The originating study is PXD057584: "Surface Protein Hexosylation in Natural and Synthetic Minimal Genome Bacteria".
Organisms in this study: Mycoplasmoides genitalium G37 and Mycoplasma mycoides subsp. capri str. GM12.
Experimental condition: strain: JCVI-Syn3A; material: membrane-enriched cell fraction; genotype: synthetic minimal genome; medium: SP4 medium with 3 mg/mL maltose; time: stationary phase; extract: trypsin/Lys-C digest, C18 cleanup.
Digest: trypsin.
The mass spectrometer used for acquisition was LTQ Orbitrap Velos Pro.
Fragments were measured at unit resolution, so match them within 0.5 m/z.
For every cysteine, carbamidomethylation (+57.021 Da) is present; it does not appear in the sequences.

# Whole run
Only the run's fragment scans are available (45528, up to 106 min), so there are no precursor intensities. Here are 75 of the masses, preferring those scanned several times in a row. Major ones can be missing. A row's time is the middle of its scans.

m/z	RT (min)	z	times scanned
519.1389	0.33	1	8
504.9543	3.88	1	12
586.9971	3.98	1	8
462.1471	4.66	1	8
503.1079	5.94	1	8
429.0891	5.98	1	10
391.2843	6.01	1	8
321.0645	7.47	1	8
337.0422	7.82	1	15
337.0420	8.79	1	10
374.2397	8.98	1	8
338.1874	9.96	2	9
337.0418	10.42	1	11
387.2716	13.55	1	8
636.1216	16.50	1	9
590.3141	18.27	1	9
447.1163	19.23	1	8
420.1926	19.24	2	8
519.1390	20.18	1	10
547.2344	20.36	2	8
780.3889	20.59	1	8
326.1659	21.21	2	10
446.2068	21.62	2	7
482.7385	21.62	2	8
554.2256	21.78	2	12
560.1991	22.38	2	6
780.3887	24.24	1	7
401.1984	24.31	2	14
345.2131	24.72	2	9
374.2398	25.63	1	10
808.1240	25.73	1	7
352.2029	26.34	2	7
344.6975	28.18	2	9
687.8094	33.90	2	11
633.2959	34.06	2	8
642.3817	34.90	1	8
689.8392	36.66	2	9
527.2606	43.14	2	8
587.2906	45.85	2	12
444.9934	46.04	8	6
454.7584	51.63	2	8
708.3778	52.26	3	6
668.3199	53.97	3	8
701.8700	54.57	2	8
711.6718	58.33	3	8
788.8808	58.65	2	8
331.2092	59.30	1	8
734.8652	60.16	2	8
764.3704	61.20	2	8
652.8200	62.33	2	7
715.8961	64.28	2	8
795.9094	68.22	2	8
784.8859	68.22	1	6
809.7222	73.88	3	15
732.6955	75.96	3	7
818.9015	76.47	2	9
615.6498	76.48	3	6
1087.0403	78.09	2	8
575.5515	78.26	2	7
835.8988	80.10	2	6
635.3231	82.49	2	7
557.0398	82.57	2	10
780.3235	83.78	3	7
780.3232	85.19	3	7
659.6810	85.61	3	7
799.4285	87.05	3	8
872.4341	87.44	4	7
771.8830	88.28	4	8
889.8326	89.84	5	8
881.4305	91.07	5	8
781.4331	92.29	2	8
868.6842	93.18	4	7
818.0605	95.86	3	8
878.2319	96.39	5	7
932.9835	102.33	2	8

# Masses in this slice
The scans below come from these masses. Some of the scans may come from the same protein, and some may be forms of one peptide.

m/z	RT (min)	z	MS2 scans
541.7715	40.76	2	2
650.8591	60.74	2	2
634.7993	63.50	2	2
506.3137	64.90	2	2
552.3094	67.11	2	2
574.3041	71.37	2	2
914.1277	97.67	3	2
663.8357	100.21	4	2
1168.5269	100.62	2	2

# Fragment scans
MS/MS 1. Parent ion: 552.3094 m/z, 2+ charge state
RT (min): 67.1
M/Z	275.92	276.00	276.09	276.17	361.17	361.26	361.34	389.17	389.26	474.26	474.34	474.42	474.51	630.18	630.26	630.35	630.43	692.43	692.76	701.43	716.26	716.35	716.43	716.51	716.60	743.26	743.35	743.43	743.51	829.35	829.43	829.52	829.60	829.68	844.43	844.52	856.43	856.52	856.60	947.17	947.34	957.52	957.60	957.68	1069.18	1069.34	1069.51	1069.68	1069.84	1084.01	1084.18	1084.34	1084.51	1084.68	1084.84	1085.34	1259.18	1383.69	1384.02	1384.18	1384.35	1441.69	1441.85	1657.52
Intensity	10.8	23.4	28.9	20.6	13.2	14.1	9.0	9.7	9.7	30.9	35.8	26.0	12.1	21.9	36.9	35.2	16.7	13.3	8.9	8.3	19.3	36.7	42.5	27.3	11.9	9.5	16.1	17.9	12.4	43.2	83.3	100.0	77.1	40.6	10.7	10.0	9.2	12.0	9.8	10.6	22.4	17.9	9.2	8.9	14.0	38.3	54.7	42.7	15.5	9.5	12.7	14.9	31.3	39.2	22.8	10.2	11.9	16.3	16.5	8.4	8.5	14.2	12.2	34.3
Best match: [-17.0265]-QYQNIIITK (prob. 0.90)
Protein: DHHA1 domain protein (TS59_0170, A0AAE2JT28, Mycoplasma mycoides)
Interpreted peaks: {"361.26": "y3", "474.34": "y4", "701.43": "y6", "829.52": "y7", "630.26": "b5", "743.43": "b6", "856.52": "b7", "957.52": "b8"}

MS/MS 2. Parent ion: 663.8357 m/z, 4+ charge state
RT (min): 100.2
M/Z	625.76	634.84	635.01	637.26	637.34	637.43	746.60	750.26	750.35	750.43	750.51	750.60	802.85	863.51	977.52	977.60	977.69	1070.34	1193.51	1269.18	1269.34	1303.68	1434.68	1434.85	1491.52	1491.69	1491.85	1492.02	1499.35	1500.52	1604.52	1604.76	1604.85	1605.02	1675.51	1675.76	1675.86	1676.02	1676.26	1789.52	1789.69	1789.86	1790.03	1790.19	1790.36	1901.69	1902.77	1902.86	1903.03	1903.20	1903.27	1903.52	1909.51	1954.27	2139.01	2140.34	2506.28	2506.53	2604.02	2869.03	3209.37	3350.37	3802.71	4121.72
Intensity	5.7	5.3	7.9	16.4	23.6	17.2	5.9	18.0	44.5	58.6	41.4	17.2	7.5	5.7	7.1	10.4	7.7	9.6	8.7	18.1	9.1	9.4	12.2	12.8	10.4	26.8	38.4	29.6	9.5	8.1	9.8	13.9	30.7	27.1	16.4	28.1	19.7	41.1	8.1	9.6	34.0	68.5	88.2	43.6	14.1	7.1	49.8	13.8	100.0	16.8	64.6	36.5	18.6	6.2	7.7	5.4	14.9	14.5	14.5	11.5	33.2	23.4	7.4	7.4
Best match: HKQPDWDAQGSAIGLANIINDNFK (prob. 0.90)
Protein: DHHA1 domain protein (TS59_0170, A0AAE2JT28, Mycoplasma mycoides)
Interpreted peaks: {"637.34": "y5", "750.43": "y6", "863.51": "y7", "977.60": "y8", "625.76": "b11++", "1434.85": "b13", "1491.85": "b14", "746.60": "b14++", "1604.85": "b15", "802.85": "b15++", "1676.02": "b16", "1790.03": "b17", "1903.03": "b18", "635.01": "b18+++", "2506.28": "b23", "1303.68": "b12-H2O"}

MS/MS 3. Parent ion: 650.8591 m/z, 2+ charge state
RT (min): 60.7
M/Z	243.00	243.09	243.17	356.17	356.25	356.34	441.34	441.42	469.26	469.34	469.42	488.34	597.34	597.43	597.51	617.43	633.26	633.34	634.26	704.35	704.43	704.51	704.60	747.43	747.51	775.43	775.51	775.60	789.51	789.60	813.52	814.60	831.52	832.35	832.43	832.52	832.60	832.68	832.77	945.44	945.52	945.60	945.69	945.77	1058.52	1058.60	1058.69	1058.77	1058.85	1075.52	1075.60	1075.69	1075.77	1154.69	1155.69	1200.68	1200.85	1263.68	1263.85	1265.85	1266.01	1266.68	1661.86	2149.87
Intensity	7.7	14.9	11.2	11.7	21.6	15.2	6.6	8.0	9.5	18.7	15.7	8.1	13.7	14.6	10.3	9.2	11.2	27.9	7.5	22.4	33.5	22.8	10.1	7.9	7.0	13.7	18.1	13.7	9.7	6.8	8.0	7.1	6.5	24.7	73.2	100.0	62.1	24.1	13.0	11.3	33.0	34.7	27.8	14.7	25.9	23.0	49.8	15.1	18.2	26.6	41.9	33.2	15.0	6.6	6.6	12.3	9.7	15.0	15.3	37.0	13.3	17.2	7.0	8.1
Best match: IEIIGASENNLK (prob. 0.99)
Protein: UvrABC system protein A (uvrA, A0AAE2EHZ1, Mycoplasma mycoides)
Interpreted peaks: {"488.34": "y4", "617.43": "y5", "704.43": "y6", "775.51": "y7", "832.52": "y8", "945.60": "y9", "1058.69": "y10", "243.09": "b2", "356.25": "b3", "469.34": "b4", "597.43": "b6", "813.52": "b8", "1154.69": "b11", "441.42": "a4"}

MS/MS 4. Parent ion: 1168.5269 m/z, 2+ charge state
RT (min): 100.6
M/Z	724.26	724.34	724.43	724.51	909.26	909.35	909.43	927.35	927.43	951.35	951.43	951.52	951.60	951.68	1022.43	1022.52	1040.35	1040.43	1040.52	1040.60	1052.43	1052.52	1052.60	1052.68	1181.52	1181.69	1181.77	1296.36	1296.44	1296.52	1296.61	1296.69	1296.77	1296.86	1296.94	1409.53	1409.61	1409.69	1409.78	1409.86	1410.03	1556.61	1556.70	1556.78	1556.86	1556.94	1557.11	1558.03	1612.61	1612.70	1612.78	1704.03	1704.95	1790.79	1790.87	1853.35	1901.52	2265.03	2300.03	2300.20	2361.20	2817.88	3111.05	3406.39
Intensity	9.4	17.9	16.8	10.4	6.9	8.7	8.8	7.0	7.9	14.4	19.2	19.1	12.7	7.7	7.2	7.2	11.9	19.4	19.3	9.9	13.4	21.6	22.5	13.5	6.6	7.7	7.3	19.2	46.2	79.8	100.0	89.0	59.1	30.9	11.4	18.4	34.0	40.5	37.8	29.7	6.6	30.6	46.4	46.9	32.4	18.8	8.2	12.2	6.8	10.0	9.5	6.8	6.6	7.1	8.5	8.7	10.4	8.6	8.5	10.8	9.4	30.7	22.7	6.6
Best match: ISDDDSFFIDETNLSDEFVK (prob. 0.90)
Protein: DHHA1 domain protein (TS59_0170, A0AAE2JT28, Mycoplasma mycoides)
Interpreted peaks: {"724.34": "y6", "951.43": "y8", "1052.60": "y9", "1181.69": "y10", "1296.61": "y11", "1409.69": "y12", "1556.78": "y13", "1704.03": "y14", "1790.87": "y15", "927.43": "b8", "1040.43": "b9", "1612.70": "b14", "909.43": "b8-H2O", "1022.43": "b9-H2O", "1704.95": "y14 M+1"}

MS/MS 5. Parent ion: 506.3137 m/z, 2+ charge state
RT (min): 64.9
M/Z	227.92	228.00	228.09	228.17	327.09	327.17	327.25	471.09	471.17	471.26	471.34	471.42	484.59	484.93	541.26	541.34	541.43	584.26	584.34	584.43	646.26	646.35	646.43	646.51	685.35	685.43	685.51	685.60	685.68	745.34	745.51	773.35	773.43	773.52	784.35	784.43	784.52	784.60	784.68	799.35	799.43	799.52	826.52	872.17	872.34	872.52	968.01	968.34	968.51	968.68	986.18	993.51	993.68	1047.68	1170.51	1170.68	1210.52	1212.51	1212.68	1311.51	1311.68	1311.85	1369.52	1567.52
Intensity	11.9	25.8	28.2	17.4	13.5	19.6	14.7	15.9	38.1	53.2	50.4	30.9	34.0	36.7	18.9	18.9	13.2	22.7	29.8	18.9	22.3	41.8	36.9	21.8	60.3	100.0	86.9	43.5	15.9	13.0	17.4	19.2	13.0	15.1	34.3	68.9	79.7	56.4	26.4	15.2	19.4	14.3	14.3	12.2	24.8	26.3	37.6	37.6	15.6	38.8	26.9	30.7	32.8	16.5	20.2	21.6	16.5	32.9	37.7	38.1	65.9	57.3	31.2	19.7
Best match: INVTIPLNK (prob. 0.70); else other (prob. 0.30)
Protein: UvrABC system protein A (uvrA, A0AAE2EHZ1, Mycoplasma mycoides), if the peptide is right
Interpreted peaks: {"471.26": "y4", "584.34": "y5", "685.43": "y6", "784.52": "y7", "228.09": "b2", "327.17": "b3", "541.34": "b5"}

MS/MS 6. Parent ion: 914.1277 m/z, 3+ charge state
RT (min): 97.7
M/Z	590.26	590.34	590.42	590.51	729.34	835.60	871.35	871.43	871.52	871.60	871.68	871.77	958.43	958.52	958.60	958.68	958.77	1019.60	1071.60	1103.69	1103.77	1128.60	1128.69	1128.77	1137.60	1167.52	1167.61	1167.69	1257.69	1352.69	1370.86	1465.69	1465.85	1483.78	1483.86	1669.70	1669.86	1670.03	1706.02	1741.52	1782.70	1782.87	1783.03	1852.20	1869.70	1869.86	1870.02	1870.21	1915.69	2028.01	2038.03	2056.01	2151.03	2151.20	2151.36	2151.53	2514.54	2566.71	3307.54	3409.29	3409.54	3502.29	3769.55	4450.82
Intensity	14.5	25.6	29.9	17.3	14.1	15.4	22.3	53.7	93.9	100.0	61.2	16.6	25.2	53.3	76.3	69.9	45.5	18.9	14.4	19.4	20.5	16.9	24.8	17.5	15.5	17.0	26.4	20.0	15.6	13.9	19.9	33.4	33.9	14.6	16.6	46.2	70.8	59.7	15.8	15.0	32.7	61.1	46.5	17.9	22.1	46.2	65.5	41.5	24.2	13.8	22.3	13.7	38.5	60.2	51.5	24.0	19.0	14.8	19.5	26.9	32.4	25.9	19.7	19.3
Best match: [-17.0265]-QFLGGNEKPDVDSIEGLSPAISIDQK (prob. 0.90)
Protein: UvrABC system protein A (uvrA, A0AAE2EHZ1, Mycoplasma mycoides)
Interpreted peaks: {"590.42": "y5", "871.60": "y8", "958.60": "y9", "1128.69": "y11", "1257.69": "y12", "729.34": "b7", "1483.86": "b14", "1669.86": "b16", "835.60": "b16++", "1782.87": "b17", "1870.02": "b18", "2038.03": "b20", "1019.60": "b20++", "2151.20": "b21", "1352.69": "b13-H2O", "1465.85": "b14-H2O", "1167.52": "b23-H2O++", "1370.86": "y13 or b13"}

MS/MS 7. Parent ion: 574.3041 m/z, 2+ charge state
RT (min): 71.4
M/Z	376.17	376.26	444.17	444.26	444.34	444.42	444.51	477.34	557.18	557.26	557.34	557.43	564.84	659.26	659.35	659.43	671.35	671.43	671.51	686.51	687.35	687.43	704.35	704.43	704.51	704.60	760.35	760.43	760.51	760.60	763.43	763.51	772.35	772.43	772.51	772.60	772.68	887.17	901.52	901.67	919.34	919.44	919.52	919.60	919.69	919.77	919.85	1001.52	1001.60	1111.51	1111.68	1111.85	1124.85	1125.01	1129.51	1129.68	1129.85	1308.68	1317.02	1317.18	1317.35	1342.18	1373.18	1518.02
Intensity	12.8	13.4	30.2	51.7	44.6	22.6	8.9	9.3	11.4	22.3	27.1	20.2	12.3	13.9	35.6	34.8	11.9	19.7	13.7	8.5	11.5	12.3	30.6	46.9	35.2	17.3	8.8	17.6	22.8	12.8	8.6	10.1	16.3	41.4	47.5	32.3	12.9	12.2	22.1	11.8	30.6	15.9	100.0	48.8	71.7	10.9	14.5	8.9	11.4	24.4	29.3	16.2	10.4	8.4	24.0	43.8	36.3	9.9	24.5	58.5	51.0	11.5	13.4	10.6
Best match: DLFTNLPEAK (prob. 0.99)
Protein: UvrABC system protein A (uvrA, A0AAE2EHZ1, Mycoplasma mycoides)
Interpreted peaks: {"444.26": "y4", "557.34": "y5", "671.43": "y6", "772.51": "y7", "919.52": "y8", "376.26": "b3", "477.34": "b4", "704.43": "b6", "1001.60": "b9", "901.52": "y8-H2O", "686.51": "b6-H2O", "687.43": "b6-NH3"}

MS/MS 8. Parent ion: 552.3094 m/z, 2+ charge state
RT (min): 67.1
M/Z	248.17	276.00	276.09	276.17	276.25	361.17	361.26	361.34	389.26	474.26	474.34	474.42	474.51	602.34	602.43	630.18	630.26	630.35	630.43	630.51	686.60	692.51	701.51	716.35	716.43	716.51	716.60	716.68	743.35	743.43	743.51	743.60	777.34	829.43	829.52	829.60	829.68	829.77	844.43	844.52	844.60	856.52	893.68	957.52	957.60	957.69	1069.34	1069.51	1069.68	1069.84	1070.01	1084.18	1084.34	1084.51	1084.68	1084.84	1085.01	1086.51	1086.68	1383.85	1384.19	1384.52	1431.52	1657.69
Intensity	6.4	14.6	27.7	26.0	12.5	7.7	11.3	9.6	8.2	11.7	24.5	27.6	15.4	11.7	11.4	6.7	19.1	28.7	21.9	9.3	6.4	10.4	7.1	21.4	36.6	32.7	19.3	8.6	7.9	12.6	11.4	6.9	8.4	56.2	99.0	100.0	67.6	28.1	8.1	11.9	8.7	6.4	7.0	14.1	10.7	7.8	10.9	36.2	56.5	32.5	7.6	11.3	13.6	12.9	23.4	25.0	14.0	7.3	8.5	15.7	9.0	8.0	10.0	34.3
Same precursor as scan 1 and at about the same time. Recurring here: scan 1's b5, b6, b7, b8, y3, y4, y6 and y7.
Best match: [-17.0265]-QYQNIIITK (prob. 0.90)
Protein: DHHA1 domain protein (TS59_0170, A0AAE2JT28, Mycoplasma mycoides)
Interpreted peaks: {"248.17": "y2", "361.26": "y3", "474.42": "y4", "701.51": "y6", "829.60": "y7", "630.35": "b5", "743.43": "b6", "856.52": "b7", "957.52": "b8", "602.34": "a5"}

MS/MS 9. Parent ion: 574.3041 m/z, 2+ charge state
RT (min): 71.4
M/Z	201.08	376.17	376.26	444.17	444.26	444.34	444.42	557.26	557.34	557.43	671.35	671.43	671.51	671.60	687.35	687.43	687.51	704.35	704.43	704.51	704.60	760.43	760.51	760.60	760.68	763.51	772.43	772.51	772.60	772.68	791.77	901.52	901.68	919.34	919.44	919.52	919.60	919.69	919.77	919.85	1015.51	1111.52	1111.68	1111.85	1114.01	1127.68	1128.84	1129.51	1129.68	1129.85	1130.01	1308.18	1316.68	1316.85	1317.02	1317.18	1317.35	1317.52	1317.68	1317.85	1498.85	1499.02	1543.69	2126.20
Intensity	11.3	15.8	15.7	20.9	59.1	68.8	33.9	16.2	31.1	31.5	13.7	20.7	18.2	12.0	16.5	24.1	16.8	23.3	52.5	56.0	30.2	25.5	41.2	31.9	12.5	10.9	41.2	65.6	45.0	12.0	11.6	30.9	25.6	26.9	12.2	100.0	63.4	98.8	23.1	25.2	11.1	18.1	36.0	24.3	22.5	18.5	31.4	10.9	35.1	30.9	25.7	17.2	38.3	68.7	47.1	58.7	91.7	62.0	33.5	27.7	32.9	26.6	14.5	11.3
Same precursor as scan 7 and at about the same time. Recurring here: scan 7's b3, b6, y4, y5, y6, y7 and y8.
Best match: DLFTNLPEAK (prob. 0.90)
Protein: UvrABC system protein A (uvrA, A0AAE2EHZ1, Mycoplasma mycoides)
Interpreted peaks: {"444.34": "y4", "557.43": "y5", "671.43": "y6", "772.51": "y7", "919.52": "y8", "376.17": "b3", "704.51": "b6", "901.68": "y8-H2O", "1015.51": "y9-NH3", "687.43": "b6-NH3", "201.08": "a2 or y2-NH3"}

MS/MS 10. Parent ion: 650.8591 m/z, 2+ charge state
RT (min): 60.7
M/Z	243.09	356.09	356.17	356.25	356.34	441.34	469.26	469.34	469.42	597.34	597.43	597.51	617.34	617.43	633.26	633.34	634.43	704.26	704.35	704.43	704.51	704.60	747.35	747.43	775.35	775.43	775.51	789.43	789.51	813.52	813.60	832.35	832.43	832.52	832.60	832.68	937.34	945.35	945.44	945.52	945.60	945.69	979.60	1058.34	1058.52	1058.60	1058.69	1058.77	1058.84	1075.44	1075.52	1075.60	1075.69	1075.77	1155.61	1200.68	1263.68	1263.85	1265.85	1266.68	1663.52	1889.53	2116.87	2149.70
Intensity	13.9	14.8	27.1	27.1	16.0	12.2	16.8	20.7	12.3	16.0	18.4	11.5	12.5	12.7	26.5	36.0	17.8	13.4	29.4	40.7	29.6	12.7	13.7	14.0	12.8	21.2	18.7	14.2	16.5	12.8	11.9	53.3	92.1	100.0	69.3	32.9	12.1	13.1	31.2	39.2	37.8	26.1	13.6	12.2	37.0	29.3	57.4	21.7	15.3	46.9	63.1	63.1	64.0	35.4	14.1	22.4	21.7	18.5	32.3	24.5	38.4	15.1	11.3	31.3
Same precursor as scan 3 and at about the same time. Shared peaks include that scan's b6, b8, y5, y6, y7, y8, y9 and y10.
Best match: IEIIGASENNLK (prob. 0.90)
Protein: UvrABC system protein A (uvrA, A0AAE2EHZ1, Mycoplasma mycoides)
Interpreted peaks: {"617.43": "y5", "704.43": "y6", "775.43": "y7", "832.52": "y8", "945.52": "y9", "1058.69": "y10", "243.09": "b2", "356.25": "b3", "469.34": "b4", "597.43": "b6", "813.52": "b8", "441.34": "a4"}

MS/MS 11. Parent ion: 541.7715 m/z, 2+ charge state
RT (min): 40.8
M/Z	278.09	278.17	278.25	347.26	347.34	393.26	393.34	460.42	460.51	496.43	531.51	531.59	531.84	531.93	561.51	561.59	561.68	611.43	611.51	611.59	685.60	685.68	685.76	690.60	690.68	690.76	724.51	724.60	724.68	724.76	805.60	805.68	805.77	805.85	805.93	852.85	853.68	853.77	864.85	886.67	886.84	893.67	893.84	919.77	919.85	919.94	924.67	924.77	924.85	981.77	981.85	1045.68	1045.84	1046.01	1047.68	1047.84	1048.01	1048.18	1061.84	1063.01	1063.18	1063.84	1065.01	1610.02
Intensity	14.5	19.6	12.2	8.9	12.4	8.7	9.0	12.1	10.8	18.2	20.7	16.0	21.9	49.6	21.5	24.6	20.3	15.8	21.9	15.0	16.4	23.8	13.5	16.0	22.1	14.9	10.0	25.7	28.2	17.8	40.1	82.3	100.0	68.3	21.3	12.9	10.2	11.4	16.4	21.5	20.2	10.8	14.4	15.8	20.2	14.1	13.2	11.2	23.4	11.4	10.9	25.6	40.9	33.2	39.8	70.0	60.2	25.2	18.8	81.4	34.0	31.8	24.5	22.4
Best match: YNDETLTVK (prob. 0.85); else other (prob. 0.15)
Protein: UvrABC system protein A (uvrA, A0AAE2EHZ1, Mycoplasma mycoides)
Interpreted peaks: {"347.34": "y3", "460.51": "y4", "561.59": "y5", "690.68": "y6", "805.77": "y7", "919.85": "y8", "278.17": "b2", "393.34": "b3"}

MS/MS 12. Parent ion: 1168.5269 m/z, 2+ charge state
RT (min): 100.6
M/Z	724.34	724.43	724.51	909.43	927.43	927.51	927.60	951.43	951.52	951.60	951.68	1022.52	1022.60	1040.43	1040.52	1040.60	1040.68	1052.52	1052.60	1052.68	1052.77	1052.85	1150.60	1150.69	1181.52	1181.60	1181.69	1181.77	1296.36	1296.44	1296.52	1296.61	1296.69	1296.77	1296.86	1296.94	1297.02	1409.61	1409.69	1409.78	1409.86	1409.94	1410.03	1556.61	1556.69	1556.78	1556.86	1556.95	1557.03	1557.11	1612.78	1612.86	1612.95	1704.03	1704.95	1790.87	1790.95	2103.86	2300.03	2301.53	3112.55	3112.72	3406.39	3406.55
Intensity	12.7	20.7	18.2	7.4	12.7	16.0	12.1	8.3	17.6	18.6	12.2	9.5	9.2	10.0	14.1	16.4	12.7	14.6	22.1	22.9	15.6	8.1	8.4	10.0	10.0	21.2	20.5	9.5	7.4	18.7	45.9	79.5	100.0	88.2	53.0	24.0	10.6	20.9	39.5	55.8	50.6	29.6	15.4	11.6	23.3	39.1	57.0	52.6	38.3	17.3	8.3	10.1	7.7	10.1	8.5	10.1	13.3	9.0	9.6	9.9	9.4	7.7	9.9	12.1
Same precursor as scan 4 and at about the same time. The peaks in common include scan 4's y8, y9, y10, y11, y12, y13, y14 and y15.
Best match: ISDDDSFFIDETNLSDEFVK (prob. 0.90)
Protein: DHHA1 domain protein (TS59_0170, A0AAE2JT28, Mycoplasma mycoides)
Interpreted peaks: {"724.43": "y6", "951.60": "y8", "1052.68": "y9", "1181.60": "y10", "1296.69": "y11", "1409.78": "y12", "1556.86": "y13", "1704.03": "y14", "1790.95": "y15", "927.51": "b8", "1040.60": "b9", "1612.86": "b14", "909.43": "b8-H2O", "1022.52": "b9-H2O", "1704.95": "y14 M+1"}

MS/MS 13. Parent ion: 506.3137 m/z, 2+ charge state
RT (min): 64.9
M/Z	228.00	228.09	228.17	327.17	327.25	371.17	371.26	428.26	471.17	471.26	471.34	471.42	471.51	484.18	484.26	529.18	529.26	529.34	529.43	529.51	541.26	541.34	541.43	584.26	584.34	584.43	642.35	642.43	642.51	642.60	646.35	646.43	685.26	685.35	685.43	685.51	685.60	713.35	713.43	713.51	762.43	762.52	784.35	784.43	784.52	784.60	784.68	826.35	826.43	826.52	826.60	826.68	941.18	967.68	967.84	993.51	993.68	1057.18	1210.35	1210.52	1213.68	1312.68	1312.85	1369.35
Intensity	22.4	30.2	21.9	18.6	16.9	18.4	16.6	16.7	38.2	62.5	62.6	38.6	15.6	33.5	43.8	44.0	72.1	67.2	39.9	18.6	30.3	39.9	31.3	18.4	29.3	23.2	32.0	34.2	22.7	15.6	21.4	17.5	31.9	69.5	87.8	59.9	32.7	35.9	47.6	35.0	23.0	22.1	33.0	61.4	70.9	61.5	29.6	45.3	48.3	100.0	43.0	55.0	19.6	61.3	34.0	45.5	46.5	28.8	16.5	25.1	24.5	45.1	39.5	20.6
Best match: INVTIPLNK (prob. 0.70); else other (prob. 0.30)
Protein: UvrABC system protein A (uvrA, A0AAE2EHZ1, Mycoplasma mycoides), if the peptide is right
Interpreted peaks: {"471.34": "y4", "584.34": "y5", "685.43": "y6", "784.52": "y7", "228.09": "b2", "327.17": "b3", "428.26": "b4", "541.34": "b5"}

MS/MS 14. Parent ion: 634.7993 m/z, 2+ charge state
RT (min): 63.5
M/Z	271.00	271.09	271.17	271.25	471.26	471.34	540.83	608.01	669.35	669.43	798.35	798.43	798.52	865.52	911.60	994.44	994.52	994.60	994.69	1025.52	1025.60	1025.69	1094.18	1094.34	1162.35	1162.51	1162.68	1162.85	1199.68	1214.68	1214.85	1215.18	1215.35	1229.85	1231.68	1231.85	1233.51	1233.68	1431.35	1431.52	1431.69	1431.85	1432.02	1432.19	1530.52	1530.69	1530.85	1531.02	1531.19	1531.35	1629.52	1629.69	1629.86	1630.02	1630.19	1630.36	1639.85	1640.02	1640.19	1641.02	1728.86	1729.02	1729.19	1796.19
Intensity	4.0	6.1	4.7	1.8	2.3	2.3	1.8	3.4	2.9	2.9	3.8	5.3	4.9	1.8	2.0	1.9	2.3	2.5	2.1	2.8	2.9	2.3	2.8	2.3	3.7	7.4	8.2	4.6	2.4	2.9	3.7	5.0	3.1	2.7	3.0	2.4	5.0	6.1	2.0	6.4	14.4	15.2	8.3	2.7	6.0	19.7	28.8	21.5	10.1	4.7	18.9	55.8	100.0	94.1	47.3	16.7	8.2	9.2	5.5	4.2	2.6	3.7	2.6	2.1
Best match: DQNLEFNFNK (prob. 0.45); else other (prob. 0.55)
Protein: Transmembrane protein (TS59_0323, A0AAE2EI61, Mycoplasma mycoides), if the peptide is right
Interpreted peaks: {"669.43": "y5", "798.43": "y6", "911.60": "y7", "1025.60": "y8", "471.26": "b4"}

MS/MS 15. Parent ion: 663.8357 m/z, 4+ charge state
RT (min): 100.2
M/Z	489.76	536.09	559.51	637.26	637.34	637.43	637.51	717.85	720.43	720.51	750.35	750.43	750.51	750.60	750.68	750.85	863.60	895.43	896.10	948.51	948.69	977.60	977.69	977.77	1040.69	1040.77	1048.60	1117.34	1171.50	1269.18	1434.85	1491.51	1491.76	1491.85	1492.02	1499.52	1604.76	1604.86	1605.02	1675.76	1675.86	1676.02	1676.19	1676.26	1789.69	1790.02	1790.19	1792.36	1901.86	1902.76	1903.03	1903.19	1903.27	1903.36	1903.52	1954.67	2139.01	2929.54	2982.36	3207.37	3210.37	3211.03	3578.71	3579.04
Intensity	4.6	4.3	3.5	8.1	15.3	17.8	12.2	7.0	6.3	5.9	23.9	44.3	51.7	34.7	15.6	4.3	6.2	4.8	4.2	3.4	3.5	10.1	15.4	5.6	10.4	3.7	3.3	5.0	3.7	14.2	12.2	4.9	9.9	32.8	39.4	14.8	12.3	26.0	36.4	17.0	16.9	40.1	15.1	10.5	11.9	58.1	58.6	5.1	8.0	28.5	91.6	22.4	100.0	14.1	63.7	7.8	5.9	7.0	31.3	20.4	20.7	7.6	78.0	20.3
The same precursor as scan 2 and at about the same time. Shared peaks include scan 2's b15, b16, b17, b18, y5, y6, y7 and y8.
Best match: HKQPDWDAQGSAIGLANIINDNFK (prob. 0.90)
Protein: DHHA1 domain protein (TS59_0170, A0AAE2JT28, Mycoplasma mycoides)
Interpreted peaks: {"637.43": "y5", "750.51": "y6", "863.60": "y7", "977.69": "y8", "1048.60": "y9", "1434.85": "b13", "717.85": "b13++", "1492.02": "b14", "1605.02": "b15", "536.09": "b15+++", "1676.02": "b16", "559.51": "b16+++", "1790.19": "b17", "895.43": "b17++", "1903.27": "b18", "1171.50": "b22-H2O++"}

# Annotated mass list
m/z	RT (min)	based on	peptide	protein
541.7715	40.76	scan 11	YNDETLTVK	uvrA
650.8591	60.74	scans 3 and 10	IEIIGASENNLK	uvrA
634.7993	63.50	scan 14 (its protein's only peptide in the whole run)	DQNLEFNFNK (only a guess)	Transmembrane protein (A0AAE2EI61), if the peptide is right (rests on one peptide)
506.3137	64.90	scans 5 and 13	INVTIPLNK (uncertain)	uvrA, if the peptide is right
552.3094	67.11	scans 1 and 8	[-17.0265]-QYQNIIITK	DHHA1 domain protein (A0AAE2JT28)
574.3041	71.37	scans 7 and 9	DLFTNLPEAK	uvrA
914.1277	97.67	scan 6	[-17.0265]-QFLGGNEKPDVDSIEGLSPAISIDQK	uvrA
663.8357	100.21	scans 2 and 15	HKQPDWDAQGSAIGLANIINDNFK	DHHA1 domain protein (A0AAE2JT28)
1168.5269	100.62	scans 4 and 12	ISDDDSFFIDETNLSDEFVK	DHHA1 domain protein (A0AAE2JT28)

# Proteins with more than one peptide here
- Scans 1, 2, 4, 8, 12 and 15: 3 peptides of DHHA1 domain protein (TS59_0170, A0AAE2JT28, Mycoplasma mycoides). These scans cover residues 16-48 and 59-78 of its 316 residues.
- Scans 3, 6, 7, 9, 10 and 11: 4 peptides of UvrABC system protein A (uvrA, A0AAE2EHZ1, Mycoplasma mycoides). These scans cover residues 65-90, 617-628, 716-725 and 774-782 of its 946 residues. Scans 5 and 13 may belong here too.